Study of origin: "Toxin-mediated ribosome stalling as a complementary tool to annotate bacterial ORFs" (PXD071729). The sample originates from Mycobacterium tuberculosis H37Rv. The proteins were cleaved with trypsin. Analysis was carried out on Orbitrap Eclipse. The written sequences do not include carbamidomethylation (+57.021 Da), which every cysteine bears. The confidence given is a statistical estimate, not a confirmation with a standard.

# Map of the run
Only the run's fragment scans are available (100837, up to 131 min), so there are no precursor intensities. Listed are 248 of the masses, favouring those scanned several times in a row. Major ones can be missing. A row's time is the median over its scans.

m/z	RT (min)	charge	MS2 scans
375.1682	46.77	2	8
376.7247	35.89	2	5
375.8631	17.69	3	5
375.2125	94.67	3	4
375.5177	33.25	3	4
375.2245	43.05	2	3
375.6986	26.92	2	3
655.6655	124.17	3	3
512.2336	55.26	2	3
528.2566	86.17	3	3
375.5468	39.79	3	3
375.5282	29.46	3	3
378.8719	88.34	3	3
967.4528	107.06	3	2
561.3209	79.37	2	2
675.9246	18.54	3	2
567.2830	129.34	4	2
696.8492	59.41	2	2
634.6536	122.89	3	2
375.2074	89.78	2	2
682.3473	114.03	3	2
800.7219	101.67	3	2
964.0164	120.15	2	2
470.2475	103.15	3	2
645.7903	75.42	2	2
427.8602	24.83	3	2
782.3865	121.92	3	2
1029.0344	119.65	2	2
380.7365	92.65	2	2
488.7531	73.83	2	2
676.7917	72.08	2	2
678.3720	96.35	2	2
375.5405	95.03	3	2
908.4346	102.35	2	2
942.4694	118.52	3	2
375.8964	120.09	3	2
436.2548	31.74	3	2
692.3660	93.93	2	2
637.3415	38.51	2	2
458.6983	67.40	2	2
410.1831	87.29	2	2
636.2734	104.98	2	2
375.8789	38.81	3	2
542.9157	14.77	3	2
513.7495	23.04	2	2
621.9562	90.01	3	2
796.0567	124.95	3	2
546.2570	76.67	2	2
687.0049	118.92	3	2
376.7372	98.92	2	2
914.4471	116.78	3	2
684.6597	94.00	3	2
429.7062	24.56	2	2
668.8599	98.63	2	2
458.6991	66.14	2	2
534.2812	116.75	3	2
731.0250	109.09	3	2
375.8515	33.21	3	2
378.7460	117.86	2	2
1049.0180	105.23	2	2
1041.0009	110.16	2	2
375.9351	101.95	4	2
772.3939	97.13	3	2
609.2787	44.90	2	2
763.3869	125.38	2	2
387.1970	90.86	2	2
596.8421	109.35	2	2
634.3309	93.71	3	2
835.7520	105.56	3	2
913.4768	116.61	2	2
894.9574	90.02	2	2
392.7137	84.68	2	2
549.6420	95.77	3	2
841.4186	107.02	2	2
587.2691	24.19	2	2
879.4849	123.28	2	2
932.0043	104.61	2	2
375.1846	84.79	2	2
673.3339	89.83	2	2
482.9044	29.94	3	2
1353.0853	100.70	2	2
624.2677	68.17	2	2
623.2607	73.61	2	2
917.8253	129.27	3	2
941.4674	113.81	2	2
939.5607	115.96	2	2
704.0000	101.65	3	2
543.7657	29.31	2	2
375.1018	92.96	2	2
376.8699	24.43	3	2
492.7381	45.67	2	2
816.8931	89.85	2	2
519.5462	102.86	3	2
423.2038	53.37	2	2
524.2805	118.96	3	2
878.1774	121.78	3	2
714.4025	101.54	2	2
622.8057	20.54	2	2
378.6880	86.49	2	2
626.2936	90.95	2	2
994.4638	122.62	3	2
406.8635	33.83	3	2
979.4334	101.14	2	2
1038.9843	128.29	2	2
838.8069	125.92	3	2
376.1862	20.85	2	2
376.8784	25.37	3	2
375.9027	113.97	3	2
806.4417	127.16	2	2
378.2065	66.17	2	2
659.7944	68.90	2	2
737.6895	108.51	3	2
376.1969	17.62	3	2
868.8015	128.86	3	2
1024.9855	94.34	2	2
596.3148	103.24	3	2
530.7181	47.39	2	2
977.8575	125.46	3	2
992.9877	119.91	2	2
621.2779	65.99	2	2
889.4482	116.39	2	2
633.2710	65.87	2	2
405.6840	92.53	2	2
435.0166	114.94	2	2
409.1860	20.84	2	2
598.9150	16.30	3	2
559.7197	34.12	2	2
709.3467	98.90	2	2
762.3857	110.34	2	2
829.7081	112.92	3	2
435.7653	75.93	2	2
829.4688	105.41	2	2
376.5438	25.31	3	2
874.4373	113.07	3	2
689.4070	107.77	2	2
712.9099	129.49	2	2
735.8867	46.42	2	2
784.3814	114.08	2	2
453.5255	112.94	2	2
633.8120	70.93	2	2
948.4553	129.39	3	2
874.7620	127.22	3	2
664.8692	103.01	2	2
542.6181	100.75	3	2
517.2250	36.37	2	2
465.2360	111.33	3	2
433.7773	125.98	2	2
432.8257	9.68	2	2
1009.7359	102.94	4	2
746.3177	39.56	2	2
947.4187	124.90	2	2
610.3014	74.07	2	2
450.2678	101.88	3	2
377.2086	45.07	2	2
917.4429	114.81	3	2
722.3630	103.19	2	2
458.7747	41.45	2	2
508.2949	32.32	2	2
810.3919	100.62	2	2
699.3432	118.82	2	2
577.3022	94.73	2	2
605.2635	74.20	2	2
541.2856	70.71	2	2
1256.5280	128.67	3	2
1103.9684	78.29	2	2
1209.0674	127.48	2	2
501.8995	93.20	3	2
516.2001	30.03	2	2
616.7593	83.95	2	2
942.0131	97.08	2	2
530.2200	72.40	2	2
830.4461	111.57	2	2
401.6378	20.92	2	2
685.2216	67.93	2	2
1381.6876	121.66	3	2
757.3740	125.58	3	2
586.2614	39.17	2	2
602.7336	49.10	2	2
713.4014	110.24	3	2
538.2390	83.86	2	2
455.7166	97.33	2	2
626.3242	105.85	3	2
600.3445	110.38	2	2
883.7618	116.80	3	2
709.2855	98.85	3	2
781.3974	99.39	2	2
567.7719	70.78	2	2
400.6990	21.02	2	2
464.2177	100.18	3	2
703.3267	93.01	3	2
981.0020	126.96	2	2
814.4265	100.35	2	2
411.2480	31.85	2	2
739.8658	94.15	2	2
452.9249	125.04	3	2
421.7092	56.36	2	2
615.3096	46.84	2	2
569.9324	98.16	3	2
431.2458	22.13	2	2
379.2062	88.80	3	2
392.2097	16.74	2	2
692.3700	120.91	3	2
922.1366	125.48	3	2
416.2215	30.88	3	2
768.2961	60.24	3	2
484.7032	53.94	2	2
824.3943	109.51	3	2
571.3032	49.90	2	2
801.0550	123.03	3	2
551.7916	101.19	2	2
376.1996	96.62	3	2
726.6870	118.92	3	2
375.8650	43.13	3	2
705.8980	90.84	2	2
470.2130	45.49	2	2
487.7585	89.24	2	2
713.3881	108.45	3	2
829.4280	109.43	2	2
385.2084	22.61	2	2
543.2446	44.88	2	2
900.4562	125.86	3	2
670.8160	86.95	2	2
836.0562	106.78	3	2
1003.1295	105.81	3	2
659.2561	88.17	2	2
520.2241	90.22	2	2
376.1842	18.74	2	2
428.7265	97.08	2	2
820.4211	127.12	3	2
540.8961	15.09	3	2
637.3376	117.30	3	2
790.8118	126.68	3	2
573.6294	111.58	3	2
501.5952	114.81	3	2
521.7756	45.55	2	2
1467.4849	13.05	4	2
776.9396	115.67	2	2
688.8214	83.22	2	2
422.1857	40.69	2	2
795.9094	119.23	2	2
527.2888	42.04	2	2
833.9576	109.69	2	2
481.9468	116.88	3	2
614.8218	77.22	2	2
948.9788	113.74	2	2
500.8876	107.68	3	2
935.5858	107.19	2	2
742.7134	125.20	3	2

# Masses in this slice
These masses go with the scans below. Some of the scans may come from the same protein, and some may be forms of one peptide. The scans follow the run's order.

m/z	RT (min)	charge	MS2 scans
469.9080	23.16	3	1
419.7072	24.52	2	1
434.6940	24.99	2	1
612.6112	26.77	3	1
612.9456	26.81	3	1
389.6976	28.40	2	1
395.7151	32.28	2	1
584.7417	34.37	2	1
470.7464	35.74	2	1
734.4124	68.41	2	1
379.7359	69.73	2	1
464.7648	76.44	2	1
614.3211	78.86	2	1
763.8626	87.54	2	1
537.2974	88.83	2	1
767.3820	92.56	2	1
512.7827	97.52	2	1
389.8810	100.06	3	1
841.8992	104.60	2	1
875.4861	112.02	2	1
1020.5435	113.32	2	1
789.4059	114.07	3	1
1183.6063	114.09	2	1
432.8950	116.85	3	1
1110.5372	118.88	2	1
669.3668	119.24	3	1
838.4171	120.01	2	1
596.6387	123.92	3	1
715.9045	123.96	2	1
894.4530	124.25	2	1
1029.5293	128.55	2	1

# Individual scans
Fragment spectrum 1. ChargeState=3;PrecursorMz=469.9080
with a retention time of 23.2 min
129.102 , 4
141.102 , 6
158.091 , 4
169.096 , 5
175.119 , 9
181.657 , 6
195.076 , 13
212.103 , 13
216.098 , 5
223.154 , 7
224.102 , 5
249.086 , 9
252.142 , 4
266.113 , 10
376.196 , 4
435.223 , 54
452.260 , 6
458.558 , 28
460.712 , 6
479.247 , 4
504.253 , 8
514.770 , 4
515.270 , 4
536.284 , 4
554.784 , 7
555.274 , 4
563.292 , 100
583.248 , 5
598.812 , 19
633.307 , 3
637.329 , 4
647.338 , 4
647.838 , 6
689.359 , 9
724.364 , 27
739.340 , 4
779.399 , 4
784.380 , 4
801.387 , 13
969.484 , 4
Assignments:
175.119: y1
504.253: y6
801.387: y9
479.247: y10^2
514.770: y11^2
563.292: y12^2
598.812: y13^2
647.338: y14^2
212.103: b2
158.091: y1-NH3
554.784: y12-NH3^2
195.076: b2-NH3
266.113: b3-NH3
141.102: internal-PA-CO
169.096: internal-PA
216.098: internal-AGS
515.270: y11^2 isotope
Putative peptide: NPAPARPAEGGAGSR
Match confidence: 99%

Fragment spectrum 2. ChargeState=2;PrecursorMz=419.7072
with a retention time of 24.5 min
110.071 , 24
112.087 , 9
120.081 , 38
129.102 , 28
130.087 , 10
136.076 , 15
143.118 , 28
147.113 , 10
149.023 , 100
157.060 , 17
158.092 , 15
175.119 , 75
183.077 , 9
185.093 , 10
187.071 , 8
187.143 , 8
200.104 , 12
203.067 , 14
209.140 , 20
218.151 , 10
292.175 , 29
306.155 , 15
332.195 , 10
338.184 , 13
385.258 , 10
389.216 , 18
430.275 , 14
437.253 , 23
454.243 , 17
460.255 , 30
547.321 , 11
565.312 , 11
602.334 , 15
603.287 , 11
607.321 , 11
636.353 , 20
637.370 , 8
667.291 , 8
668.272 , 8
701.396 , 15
Assignments:
175.119: y1
338.184: y2
437.253: y3
565.312: y4
636.353: y5
203.067: b2
158.092: y1-NH3
112.087: imm R-NH3
136.076: imm Y
Putative peptide: SDAQVYR
Match confidence: 99%

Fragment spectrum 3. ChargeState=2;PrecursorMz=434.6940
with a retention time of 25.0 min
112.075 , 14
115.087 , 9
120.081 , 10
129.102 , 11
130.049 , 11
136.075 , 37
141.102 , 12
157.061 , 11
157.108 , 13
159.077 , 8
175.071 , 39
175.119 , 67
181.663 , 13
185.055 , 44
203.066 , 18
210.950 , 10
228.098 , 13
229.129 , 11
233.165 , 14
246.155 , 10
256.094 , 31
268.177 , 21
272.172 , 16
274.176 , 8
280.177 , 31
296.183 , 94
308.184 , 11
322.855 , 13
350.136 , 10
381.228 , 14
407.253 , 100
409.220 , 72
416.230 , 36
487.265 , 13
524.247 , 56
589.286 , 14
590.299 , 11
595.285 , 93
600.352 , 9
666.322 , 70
Assignments:
175.119: y1
246.155: y2
409.220: y3
524.247: y4
595.285: y5
666.322: y6
203.066: b2
157.108: y1-H2O
229.129: y2-NH3
185.055: b2-H2O
256.094: b3-H2O
175.071: a2
159.077: internal-SA
350.136: internal-ADY
136.075: imm Y
Putative peptide: DSAADYAR
Match confidence: 99%

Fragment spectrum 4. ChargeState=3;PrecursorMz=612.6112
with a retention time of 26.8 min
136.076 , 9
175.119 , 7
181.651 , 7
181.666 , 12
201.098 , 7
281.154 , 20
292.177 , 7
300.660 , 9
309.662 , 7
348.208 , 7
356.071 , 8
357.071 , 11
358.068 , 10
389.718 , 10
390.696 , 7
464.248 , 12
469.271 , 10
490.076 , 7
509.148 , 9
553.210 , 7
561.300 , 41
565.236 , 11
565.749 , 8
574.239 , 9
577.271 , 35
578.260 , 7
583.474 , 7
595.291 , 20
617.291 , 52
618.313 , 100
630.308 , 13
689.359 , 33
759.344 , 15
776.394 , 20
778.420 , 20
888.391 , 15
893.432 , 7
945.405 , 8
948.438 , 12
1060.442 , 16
Assignments:
175.119: y1
464.248: y4
561.300: y5
281.154: y5^2
618.313: y6
309.662: y6^2
689.359: y7
776.394: y8
948.438: y10
630.308: b6
759.344: b7
888.391: b8
945.405: b9
1060.442: b10
574.239: b11^2
300.660: y6-H2O^2
565.236: b11-H2O^2
Putative peptide: M(ox)TRPGAEEGDSAGPTSTR
Match confidence: 99%

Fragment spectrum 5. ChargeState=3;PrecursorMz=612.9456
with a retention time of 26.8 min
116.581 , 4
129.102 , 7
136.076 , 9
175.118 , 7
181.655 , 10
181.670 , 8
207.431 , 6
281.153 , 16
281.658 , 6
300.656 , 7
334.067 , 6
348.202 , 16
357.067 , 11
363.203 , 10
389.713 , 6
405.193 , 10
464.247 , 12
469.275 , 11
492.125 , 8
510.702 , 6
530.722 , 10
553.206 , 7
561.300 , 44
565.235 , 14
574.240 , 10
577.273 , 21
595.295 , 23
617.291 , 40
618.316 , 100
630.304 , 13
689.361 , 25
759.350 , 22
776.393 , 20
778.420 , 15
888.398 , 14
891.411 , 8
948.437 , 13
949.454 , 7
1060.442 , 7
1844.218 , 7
Assignments:
175.118: y1
363.203: y3
464.247: y4
561.300: y5
281.153: y5^2
618.316: y6
689.361: y7
776.393: y8
891.411: y9
948.437: y10
405.193: b3
630.304: b6
759.350: b7
888.398: b8
1060.442: b10
530.722: b10^2
574.240: b11^2
300.656: y6-H2O^2
565.235: b11-H2O^2
Putative peptide: M(ox)TRPGAEEGDSAGPTSTR selected as M+1
Match confidence: 98%

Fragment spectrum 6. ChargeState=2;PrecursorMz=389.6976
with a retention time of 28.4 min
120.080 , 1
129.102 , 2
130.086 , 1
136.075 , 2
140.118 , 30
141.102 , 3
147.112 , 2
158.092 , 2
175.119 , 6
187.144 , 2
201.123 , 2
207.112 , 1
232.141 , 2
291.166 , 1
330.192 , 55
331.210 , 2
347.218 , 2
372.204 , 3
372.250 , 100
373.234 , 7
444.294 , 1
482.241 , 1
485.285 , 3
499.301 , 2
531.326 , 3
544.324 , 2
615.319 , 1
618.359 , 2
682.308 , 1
Assignments:
175.119: y1
232.141: y2
331.210: y3
444.294: y4
531.326: y5
618.359: y6
158.092: y1-NH3
Putative peptide: CSSLVGR
Match confidence: 90%

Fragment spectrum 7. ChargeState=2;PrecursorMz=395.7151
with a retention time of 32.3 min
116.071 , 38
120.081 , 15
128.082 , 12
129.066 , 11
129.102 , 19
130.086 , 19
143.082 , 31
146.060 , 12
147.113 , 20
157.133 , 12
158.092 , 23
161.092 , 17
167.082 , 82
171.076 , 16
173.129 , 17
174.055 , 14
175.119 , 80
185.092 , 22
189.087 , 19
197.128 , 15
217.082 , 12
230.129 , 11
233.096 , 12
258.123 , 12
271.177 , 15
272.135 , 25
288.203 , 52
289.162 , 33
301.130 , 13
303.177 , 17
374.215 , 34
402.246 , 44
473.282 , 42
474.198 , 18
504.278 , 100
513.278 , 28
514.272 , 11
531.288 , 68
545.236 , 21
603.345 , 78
Assignments: nothing assigned
Putative peptide: no peptide assigned

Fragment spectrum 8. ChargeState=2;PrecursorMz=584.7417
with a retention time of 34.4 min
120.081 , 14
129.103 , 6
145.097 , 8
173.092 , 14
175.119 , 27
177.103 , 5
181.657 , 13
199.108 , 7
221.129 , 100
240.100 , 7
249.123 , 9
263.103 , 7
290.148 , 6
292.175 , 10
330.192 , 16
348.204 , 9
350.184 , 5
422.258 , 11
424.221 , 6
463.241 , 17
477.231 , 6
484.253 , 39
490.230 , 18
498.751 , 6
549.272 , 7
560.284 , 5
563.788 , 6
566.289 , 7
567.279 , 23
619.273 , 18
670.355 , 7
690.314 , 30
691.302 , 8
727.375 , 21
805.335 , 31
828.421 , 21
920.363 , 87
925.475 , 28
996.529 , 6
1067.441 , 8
Assignments:
175.119: y1
290.148: y2
490.230: y4
619.273: y5
690.314: y6
805.335: y7
920.363: y8
1067.441: y9
249.123: b2
221.129: a2
263.103: internal-FD
120.081: imm F
Putative peptide: TFDDAEAEDR
Match confidence: 99%

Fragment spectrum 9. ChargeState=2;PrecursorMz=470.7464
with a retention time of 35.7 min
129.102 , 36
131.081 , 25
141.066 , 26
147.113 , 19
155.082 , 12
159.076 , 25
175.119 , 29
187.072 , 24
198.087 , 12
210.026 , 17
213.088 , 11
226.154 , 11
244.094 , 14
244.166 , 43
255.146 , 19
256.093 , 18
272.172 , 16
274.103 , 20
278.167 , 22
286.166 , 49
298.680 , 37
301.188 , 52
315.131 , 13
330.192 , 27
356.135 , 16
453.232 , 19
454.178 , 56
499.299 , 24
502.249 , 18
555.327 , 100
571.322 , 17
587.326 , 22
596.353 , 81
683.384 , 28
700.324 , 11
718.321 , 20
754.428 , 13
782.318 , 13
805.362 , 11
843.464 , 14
Assignments:
175.119: y1
272.172: y2
555.327: y5
278.167: y5^2
683.384: y7
754.428: y8
187.072: b2
315.131: b4
255.146: y2-NH3
159.076: a2
244.094: internal-DAG
Putative peptide: ADAGAPSVPR
Match confidence: 99%

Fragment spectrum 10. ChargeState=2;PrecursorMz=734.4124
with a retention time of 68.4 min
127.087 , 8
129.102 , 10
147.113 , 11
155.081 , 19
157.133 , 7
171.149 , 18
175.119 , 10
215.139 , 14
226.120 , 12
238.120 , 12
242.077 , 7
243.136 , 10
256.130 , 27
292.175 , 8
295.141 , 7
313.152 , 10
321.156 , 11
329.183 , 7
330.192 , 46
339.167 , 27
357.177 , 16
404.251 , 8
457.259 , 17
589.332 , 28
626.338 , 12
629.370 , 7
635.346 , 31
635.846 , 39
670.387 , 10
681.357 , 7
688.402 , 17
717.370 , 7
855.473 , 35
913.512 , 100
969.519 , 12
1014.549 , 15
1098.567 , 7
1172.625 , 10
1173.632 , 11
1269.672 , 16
Assignments:
147.113: y1
404.251: y4
589.332: y6
688.402: y7
913.512: y9
457.259: y9^2
1172.625: y12
1269.672: y13
635.346: y13^2
129.102: y1-H2O
670.387: y7-H2O
626.338: y13-H2O^2
171.149: a2
127.087: internal-PG-CO
155.081: internal-PG
226.120: internal-PQ
238.120: internal-PGT-H2O
256.130: internal-PGT
357.177: internal-PGTT
635.846: y13^2 isotope
1173.632: y12 isotope
Putative peptide: VVPGTTPQVGQGTVK
Match confidence: 99%

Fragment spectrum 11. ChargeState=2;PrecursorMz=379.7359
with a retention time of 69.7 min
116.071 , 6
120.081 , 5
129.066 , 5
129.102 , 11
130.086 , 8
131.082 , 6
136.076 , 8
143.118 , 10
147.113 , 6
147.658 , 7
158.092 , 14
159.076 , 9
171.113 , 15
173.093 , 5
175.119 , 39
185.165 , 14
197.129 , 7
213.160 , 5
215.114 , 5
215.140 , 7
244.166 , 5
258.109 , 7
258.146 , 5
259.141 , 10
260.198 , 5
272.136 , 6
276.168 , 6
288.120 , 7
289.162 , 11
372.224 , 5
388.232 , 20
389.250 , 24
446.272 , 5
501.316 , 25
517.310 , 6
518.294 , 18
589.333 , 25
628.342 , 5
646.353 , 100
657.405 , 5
Assignments: nothing assigned
Putative peptide: none found

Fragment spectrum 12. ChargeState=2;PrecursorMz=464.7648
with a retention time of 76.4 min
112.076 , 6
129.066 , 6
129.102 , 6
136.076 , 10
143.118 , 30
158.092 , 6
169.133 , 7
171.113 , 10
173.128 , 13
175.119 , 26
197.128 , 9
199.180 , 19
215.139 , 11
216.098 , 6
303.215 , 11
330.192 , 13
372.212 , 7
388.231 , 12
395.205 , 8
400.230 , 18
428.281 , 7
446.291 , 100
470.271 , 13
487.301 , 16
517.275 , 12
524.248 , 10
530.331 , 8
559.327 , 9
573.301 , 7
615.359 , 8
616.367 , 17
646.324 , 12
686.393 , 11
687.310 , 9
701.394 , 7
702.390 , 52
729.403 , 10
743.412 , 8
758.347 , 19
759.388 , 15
Assignments:
175.119: y1
487.301: y5
615.359: y7
686.393: y8
158.092: y1-NH3
470.271: y5-NH3
215.139: a2
Putative peptide: EIAGALAAGR
Match confidence: 90%

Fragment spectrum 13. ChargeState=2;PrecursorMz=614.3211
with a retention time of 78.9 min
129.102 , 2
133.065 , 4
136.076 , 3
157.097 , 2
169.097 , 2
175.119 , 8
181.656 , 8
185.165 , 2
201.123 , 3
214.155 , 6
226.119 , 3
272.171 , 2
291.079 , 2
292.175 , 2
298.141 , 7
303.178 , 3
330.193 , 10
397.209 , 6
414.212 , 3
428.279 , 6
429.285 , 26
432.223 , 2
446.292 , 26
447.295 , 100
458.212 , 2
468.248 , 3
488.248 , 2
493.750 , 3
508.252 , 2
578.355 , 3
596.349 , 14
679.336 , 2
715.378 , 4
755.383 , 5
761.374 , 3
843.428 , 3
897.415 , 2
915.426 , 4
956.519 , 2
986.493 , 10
Assignments:
175.119: y1
272.171: y2
488.248: y4
715.378: y6
843.428: y7
956.519: y8
Putative peptide: DGVLQQVDTPR
Match confidence: 90%

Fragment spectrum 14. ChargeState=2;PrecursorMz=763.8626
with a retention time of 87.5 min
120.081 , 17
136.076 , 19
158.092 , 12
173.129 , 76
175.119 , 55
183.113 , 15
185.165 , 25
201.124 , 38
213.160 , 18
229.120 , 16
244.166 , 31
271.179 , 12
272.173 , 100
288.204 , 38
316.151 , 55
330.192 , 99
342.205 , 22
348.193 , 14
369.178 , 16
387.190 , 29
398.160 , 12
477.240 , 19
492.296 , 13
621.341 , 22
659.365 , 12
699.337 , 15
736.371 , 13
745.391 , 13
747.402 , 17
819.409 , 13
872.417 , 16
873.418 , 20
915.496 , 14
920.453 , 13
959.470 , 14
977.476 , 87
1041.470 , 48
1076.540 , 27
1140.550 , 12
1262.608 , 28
Assignments:
175.119: y1
492.296: y4
621.341: y5
736.371: y6
1041.470: y9
1140.550: y10
201.124: b2
316.151: b3
387.190: b4
158.092: y1-NH3
819.409: y7-CH4SO
920.453: y8-CH4SO
977.476: y9-CH4SO
1076.540: y10-CH4SO
1262.608: y12-CH4SO
183.113: b2-H2O
369.178: b4-H2O
173.129: a2
120.081: imm F
Putative peptide: TVDAVGTM(ox)DEVFAR
Match confidence: 99%

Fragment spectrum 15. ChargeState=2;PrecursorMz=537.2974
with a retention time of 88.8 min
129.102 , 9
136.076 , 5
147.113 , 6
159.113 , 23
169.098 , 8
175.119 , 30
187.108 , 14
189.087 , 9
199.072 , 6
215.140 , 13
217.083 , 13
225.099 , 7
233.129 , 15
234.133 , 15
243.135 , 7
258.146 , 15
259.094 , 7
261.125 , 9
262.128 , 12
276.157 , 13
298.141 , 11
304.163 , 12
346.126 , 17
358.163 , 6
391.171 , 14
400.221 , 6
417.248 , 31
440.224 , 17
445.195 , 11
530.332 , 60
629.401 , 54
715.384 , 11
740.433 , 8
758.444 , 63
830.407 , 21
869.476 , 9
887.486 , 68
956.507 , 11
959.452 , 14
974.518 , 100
Assignments:
175.119: y1
304.163: y2
417.248: y3
530.332: y4
629.401: y5
758.444: y6
887.486: y7
974.518: y8
187.108: b2
445.195: b4
400.221: y3-NH3
740.433: y6-H2O
869.476: y7-H2O
956.507: y8-H2O
169.098: b2-H2O
298.141: b3-H2O
159.113: a2
189.087: internal-SE-CO
199.072: internal-SE-H2O
217.083: internal-SE
259.094: internal-EE
346.126: internal-SEE
Putative peptide: VSEEVLLER
Match confidence: 99%
Likely co-fragmented peptide: IEDYTYLR, charge 2, m/z 536.77; its peaks: b2 243.135, b3 358.163, y5 715.384, y6 830.407, y7 959.452

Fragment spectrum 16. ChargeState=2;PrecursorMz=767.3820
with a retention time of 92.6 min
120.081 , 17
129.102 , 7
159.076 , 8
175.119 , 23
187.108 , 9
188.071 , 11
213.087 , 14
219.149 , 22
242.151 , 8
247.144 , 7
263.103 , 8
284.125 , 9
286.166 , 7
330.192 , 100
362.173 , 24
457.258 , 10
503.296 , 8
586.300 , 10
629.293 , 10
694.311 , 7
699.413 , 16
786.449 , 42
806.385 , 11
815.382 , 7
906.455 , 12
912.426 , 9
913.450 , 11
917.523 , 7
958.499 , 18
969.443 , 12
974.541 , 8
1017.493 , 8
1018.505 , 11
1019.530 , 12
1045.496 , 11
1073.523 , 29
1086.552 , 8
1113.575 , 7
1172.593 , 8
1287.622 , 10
Assignments:
175.119: y1
503.296: y5
699.413: y7
786.449: y8
958.499: y10
1073.523: y11
1172.593: y12
1287.622: y13
247.144: b2
362.173: b3
219.149: a2
120.081: imm F
Putative peptide: VFDVDGDSPVAGTVR
Match confidence: 99%

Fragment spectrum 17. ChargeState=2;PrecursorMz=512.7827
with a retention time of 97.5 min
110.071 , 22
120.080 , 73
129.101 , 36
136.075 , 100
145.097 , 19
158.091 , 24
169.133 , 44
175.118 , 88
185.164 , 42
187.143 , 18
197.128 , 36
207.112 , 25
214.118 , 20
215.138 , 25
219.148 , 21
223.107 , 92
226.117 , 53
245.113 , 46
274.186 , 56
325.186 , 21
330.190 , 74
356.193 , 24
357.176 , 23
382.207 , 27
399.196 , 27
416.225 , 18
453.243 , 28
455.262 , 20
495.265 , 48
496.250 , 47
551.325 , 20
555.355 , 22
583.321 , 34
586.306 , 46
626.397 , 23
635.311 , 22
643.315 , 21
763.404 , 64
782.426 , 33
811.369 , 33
Assignments:
175.118: y1
586.306: y5
782.426: y7
158.091: y1-NH3
215.138: a2
Putative peptide: LEPVWGPAR
Match confidence: 90%

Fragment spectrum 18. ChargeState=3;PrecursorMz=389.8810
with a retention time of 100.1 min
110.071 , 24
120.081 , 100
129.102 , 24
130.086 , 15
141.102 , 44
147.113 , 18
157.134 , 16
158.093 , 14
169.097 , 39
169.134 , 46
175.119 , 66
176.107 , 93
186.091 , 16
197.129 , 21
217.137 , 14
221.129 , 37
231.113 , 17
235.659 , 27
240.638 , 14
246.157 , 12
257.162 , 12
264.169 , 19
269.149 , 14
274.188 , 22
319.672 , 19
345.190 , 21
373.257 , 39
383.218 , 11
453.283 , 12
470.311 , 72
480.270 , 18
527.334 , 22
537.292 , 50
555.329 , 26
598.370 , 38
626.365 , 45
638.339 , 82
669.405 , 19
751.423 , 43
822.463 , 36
Assignments:
175.119: y1
246.157: y2
383.218: y3
480.270: y4
240.638: y4^2
537.292: y5
269.149: y5^2
638.339: y6
319.672: y6^2
751.423: y7
822.463: y8
158.093: y1-NH3
231.113: b2-H2O
221.129: a2
141.102: internal-PA-CO
169.097: internal-PA
110.071: imm H
120.081: imm F
Putative peptide: FTPALTGPHAR
Match confidence: 99%
Likely co-fragmented peptide: TSRPLAAPVVR, charge 3, m/z 389.57; its peaks: y2 274.188, b3 345.190, y3 373.257, y4 470.311, b5 555.329, b6 626.365

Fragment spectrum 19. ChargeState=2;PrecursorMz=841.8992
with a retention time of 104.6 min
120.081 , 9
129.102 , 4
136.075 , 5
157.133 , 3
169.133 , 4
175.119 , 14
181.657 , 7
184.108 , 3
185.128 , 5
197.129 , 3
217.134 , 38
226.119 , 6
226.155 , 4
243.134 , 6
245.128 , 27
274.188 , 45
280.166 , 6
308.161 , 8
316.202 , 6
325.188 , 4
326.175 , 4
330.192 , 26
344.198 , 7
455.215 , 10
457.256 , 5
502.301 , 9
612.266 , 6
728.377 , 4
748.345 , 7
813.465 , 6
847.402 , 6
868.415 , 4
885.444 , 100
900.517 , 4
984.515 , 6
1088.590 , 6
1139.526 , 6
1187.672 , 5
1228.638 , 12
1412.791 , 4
Assignments:
175.119: y1
748.345: y6
847.402: y7
1139.526: y9
185.128: b2
157.133: a2
136.075: imm Y
Putative peptide: LALDMYEVGEQMQR
Match confidence: 90%

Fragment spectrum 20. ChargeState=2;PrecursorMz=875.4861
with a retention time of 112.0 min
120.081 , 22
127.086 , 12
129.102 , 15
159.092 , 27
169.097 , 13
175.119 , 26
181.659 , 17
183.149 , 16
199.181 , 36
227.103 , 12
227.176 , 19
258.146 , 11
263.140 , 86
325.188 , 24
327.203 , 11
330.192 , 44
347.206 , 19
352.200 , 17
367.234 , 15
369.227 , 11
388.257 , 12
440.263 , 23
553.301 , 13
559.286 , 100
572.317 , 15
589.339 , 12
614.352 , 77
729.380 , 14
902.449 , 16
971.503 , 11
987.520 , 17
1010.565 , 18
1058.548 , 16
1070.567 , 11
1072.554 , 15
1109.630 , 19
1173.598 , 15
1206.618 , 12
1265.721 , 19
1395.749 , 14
Assignments:
175.119: y1
369.227: y3
440.263: y4
1010.565: y10
1109.630: y11
1265.721: y13
352.200: y3-NH3
Putative peptide: DSPAIGVVGTAILDAPPR selected as M+1
Match confidence: 80%

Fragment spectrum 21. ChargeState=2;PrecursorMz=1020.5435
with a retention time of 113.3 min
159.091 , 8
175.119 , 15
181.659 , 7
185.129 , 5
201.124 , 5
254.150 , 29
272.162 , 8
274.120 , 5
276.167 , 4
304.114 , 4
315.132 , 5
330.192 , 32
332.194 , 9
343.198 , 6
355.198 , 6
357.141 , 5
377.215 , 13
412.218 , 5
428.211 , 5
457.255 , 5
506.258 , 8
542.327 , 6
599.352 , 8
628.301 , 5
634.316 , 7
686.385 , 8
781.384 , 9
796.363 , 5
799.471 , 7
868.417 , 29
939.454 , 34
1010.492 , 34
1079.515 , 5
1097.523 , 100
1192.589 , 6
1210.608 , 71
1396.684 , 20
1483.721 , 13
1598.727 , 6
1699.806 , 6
Assignments:
332.194: y4
542.327: y6
599.352: y7
686.385: y8
799.471: y9
428.211: b4
272.162: a3
Putative peptide: LGEQLCAGDVVVLSGPLGAGK
Match confidence: 90%
Likely co-fragmented peptide: ASLATDSWLSAASFQETTR, charge 2, m/z 1021.50; its peaks: y1 175.119, y2 276.167, b4 343.198, y3 377.215, y4 506.258, y5 634.316, y6 781.384, y7 868.417, y8 939.454, y9 1010.492, y10 1097.523, y11 1210.608, y12 1396.684, y13 1483.721, y15 1699.806

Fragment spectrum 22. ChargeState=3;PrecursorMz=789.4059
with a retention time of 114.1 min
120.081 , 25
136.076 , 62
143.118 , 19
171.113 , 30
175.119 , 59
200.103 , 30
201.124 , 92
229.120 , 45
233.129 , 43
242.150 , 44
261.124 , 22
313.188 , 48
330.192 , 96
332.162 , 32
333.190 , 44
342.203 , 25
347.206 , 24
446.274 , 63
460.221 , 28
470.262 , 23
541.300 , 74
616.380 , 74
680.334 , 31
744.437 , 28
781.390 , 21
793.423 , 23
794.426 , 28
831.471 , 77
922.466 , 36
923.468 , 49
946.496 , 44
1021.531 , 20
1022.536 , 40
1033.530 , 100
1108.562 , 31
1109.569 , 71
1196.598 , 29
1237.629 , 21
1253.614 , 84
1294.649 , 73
Assignments:
175.119: y1
333.190: y3
446.274: y4
616.380: y6
744.437: y7
831.471: y8
946.496: y9
1033.530: y10
1196.598: y11
1253.614: y12
229.120: b2
342.203: b3
470.262: b4
541.300: b5
201.124: a2
143.118: internal-GI-CO
171.113: internal-GI
200.103: internal-QA
233.129: internal-PY-CO
242.150: internal-IQ
261.124: internal-PY
313.188: internal-IQA
332.162: internal-PYA
460.221: internal-PYAQ
136.076: imm Y
Putative peptide: DIIQALPYAQGYSDSQGILSAR
Match confidence: 99%

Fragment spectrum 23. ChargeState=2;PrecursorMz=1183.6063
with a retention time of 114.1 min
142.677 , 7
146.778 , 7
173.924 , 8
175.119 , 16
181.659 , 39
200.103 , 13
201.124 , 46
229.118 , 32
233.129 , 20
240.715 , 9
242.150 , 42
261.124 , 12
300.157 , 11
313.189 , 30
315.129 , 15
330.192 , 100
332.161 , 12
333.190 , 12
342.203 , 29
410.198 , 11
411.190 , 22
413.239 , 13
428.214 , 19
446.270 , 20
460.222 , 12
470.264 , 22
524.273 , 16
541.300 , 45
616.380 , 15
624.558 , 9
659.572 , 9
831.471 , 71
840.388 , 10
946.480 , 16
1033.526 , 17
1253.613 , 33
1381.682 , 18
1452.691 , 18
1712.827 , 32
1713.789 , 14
The same neutral mass as scan 22, at another charge and at about the same time. Shared peaks include scan 22's b5, y1, y3, y4, y6, y8, y10 and y12.
Assignments:
175.119: y1
333.190: y3
446.270: y4
616.380: y6
831.471: y8
1033.526: y10
1253.613: y12
1381.682: y13
1452.691: y14
1712.827: y16
229.118: b2
342.203: b3
470.264: b4
541.300: b5
524.273: b5-NH3
201.124: a2
200.103: internal-QA
233.129: internal-PY-CO
242.150: internal-IQ
261.124: internal-PY
313.189: internal-IQA
332.161: internal-PYA
460.222: internal-PYAQ
Putative peptide: DIIQALPYAQGYSDSQGILSAR
Match confidence: 99%

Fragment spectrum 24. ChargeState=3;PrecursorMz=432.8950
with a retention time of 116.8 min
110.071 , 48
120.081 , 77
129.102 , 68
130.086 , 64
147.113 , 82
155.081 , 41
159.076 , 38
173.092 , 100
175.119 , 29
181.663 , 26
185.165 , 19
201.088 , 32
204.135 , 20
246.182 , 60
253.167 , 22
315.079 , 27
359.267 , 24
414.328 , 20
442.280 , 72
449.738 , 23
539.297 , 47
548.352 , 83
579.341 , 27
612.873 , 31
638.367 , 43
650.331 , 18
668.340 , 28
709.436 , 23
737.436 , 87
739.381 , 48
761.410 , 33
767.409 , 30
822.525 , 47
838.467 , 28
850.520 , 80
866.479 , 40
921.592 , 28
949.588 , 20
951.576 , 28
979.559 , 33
Assignments:
175.119: y1
442.280: y4
579.341: y5
159.076: a2
110.071: imm H
120.081: imm F
Putative peptide: DAFGLDVHPAVR
Match confidence: 90%

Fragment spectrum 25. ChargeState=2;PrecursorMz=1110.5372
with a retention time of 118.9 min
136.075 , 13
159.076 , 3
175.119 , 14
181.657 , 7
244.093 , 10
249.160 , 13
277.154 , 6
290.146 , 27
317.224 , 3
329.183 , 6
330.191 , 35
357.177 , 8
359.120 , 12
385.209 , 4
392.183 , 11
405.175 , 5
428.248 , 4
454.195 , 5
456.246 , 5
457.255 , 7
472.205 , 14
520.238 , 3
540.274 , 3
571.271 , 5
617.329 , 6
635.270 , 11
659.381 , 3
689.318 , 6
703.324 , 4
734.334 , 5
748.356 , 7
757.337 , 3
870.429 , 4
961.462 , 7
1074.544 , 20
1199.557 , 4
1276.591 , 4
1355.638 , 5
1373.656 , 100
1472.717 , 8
Assignments:
175.119: y1
290.146: y2
405.175: y3
617.329: y5
961.462: y8
1074.544: y9
1276.591: y11
1373.656: y12
1472.717: y13
277.154: b2
392.183: b3
520.238: b5
635.270: b6
748.356: b7
1355.638: y12-H2O
870.429: y16-H2O^2
249.160: a2
244.093: internal-NE
329.183: internal-LTN
357.177: internal-NEL
359.120: internal-DAGD
385.209: internal-GDLV
456.246: internal-NELV
136.075: imm Y
Putative peptide: YLDAGDLVPSDLTNELVDDR
Match confidence: 99%

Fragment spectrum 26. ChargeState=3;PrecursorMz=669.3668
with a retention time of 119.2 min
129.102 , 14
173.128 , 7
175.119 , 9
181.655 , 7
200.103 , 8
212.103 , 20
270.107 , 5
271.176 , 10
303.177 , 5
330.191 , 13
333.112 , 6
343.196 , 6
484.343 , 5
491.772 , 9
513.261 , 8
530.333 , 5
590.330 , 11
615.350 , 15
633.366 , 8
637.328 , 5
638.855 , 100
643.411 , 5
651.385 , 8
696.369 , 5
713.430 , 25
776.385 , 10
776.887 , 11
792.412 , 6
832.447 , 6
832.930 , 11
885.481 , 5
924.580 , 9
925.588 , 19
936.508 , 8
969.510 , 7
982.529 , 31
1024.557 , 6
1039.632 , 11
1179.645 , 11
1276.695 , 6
Assignments:
175.119: y1
713.430: y7
885.481: y9
982.529: y10
491.772: y10^2
513.261: b4
1024.557: b9
1179.645: y12-NH3
590.330: y12-NH3^2
792.412: b7-H2O
270.107: internal-PGD
Putative peptide: RPVCPVTLTPGDPALASVR
Match confidence: 90%
Likely co-fragmented peptide: ASALLCDPPLHENTLTVR, charge 3, m/z 669.68; its peaks: b4 343.196, y7 832.447, y8 969.510, y11 1276.695

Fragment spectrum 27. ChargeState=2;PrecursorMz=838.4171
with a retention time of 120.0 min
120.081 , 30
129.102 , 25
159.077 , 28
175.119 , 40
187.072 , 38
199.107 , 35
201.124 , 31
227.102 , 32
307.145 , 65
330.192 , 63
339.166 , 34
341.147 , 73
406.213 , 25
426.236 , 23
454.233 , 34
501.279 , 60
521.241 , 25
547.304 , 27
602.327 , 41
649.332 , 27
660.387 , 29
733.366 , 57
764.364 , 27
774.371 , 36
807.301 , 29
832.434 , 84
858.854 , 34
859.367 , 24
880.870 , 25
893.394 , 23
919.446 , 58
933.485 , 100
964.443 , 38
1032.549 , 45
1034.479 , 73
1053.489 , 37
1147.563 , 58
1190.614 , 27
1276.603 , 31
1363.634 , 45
Assignments: nothing assigned
Putative peptide: not identified
A peptide near this m/z would explain some peaks: ISISELDWMTPQTR, charge 2, m/z 838.92; its peaks: y1 175.119, b2 201.124, y4 501.279, y5 602.327, y6 733.366, y7 919.446, y8 1034.479, y9 1147.563, y10 1276.603, y11 1363.634

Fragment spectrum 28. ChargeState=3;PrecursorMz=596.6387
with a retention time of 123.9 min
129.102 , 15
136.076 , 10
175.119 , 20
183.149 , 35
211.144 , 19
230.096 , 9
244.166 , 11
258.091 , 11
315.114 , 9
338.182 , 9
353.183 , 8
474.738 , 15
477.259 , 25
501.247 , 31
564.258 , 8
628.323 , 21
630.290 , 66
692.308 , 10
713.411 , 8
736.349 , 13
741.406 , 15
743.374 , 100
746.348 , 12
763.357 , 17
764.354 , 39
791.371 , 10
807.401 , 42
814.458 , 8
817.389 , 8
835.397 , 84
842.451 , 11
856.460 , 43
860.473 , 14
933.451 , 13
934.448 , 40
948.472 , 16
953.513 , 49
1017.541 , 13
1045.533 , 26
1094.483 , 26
Assignments:
175.119: y1
338.182: y2
501.247: y3
630.290: y4
743.374: y5
856.460: y6
953.513: y7
477.259: y7^2
764.354: b6
835.397: b7
1045.533: b9
807.401: b13^2
746.348: b6-H2O
817.389: b7-H2O
1017.541: a9
183.149: internal-PL-CO
211.144: internal-PL
136.076: imm Y
Putative peptide: VYRDETAPLLEYYR
Match confidence: 99%

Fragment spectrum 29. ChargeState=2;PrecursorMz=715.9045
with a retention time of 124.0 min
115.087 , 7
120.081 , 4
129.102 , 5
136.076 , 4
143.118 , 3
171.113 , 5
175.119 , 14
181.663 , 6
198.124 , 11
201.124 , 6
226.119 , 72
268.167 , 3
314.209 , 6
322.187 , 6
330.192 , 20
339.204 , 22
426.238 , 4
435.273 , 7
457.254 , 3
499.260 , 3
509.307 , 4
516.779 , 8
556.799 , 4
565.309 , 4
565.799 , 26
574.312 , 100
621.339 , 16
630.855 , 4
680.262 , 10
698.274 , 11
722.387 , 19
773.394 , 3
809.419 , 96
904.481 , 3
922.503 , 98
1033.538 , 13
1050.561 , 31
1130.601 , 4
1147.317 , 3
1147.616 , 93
Assignments:
175.119: y1
322.187: y2
435.273: y3
621.339: y5
722.387: y6
809.419: y7
922.503: y8
1050.561: y9
1147.616: y10
574.312: y10^2
630.855: y11^2
171.113: b2
509.307: b5
1033.538: y9-NH3
516.779: y9-H2O^2
1130.601: y10-NH3
565.309: y10-H2O^2
565.799: y10-NH3^2
143.118: a2
198.124: internal-PQ-CO
201.124: internal-IS
226.119: internal-PQ
268.167: internal-GIP
339.204: internal-IPQ
426.238: internal-PQIS
120.081: imm F
Putative peptide: LGIPQISTGELFR
Match confidence: 99%

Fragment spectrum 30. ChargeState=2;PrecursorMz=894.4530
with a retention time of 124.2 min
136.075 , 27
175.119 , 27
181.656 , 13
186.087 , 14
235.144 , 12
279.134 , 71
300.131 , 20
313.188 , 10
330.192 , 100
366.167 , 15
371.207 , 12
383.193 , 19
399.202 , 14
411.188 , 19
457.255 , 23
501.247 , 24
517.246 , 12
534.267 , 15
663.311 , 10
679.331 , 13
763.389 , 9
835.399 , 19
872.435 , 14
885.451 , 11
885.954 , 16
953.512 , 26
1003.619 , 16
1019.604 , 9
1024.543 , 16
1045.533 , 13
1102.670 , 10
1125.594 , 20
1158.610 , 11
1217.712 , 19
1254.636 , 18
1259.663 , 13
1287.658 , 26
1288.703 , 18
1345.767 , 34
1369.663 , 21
Same neutral mass as scan 28, at another charge and at about the same time. Recurring here: scan 28's b7, b9, y1, y3 and y7.
Assignments:
175.119: y1
501.247: y3
953.512: y7
1024.543: y8
1125.594: y9
1254.636: y10
1369.663: y11
763.389: y12^2
534.267: b4
663.311: b5
835.399: b7
1045.533: b9
1158.610: b10
1287.658: b11
517.246: b4-NH3
235.144: a2
1259.663: a11
885.451: prec-H2O^2
136.075: imm Y
885.954: prec-H2O^2 isotope
Putative peptide: VYRDETAPLLEYYR
Match confidence: 99%
Likely co-fragmented peptide: LGAAMGADVTVLSQSLKK, charge 2, m/z 895.00; its peaks: b4 313.188, y9 1003.619, y11 1217.712, y13 1345.767

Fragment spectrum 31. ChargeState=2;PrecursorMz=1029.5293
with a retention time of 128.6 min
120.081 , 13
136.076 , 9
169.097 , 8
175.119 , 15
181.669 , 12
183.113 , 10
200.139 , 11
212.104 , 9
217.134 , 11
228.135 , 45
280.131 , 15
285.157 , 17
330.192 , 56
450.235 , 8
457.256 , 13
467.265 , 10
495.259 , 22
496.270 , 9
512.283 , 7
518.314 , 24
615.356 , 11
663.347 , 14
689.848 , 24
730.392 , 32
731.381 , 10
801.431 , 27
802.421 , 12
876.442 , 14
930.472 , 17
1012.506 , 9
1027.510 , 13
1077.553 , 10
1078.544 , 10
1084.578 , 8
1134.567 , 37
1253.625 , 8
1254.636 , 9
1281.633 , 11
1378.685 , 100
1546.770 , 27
Assignments:
175.119: y1
518.314: y4
730.392: y6
801.431: y7
930.472: y8
1134.567: y10
1281.633: y11
1378.685: y12
689.848: y12^2
1546.770: y14
228.135: b2
512.283: b5
495.259: b5-NH3
663.347: b7-NH3
200.139: a2
169.097: internal-PA
212.104: internal-NP
285.157: internal-NIG
120.081: imm F
Putative peptide: LNIGNPAPFGFEAPDVIMR
Match confidence: 99%

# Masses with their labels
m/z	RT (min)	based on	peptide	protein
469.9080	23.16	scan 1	NPAPARPAEGGAGSR	Rv0007
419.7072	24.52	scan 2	SDAQVYR	lpqZ
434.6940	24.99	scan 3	DSAADYAR	Rv3031
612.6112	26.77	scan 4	M(ox)TRPGAEEGDSAGPTSTR	Conserved protein (I6X8G2)
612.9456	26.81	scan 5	M(ox)TRPGAEEGDSAGPTSTR selected as M+1	Conserved protein (I6X8G2)
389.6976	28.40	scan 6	CSSLVGR	GCN5-related N-acetyltransferase (I6XFI7)
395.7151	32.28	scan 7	unknown	-
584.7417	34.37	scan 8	TFDDAEAEDR	atsB
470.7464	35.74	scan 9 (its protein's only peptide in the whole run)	ADAGAPSVPR	mutY (rests on one peptide)
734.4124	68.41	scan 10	VVPGTTPQVGQGTVK	Conserved protein (O05859)
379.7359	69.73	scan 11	unknown	-
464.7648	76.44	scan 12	EIAGALAAGR	Rv3031
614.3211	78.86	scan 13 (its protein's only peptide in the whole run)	DGVLQQVDTPR	ugpC (rests on one peptide)
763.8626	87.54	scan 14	TVDAVGTM(ox)DEVFAR	adk
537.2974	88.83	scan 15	VSEEVLLER	adk
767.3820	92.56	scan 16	VFDVDGDSPVAGTVR	Conserved protein (O53404)
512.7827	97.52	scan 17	LEPVWGPAR	GCN5-related N-acetyltransferase (I6XFI7)
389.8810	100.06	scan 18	FTPALTGPHAR	csoR
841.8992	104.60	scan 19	LALDMYEVGEQMQR	Conserved protein (I6X8G2)
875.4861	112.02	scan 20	DSPAIGVVGTAILDAPPR selected as M+1 (uncertain)	Conserved protein (O05859), if the peptide is right
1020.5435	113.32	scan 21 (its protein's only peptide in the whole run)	LGEQLCAGDVVVLSGPLGAGK	tsaE (rests on one peptide)
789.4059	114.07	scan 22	DIIQALPYAQGYSDSQGILSAR	aspC
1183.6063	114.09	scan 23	DIIQALPYAQGYSDSQGILSAR	aspC
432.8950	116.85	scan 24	DAFGLDVHPAVR	Rv3785
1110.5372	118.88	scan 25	YLDAGDLVPSDLTNELVDDR	adk
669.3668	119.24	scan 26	RPVCPVTLTPGDPALASVR	Rv3785
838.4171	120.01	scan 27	unknown	-
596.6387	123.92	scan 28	VYRDETAPLLEYYR	adk
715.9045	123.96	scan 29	LGIPQISTGELFR	adk
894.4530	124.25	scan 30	VYRDETAPLLEYYR	adk
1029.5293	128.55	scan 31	LNIGNPAPFGFEAPDVIMR	aspC

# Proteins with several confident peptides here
- Scans 3 and 12: 2 peptides of Probable 1,4-alpha-glucan branching enzyme Rv3031 (Rv3031, P9WQ27). These scans cover residues 470-477 and 489-498 of its 526 residues.
- Scans 4, 5 and 19: 2 peptides of Conserved protein (Rv0078B, I6X8G2). These scans cover residues 12-25 and 49-66 of its 68 residues.
- Scans 6 and 17: 2 peptides of GCN5-related N-acetyltransferase (Rv2867c, I6XFI7). These scans cover residues 97-103 and 114-122 of its 284 residues.
- Scans 14, 15, 25, 28, 29 and 30: 5 peptides of Adenylate kinase (adk, P9WKF5). These scans cover residues 24-36, 52-71, 115-123, 143-156 and 161-174 of its 181 residues.
- Scans 22, 23 and 31: 2 peptides of Alanine aminotransferase (aspC, P9WQ91). These scans cover residues 62-102 of its 429 residues.
- Scans 24 and 26: 2 peptides of Uncharacterized protein Rv3785 (Rv3785, P9WKX1). These scans cover residues 7-25 and 200-211 of its 357 residues.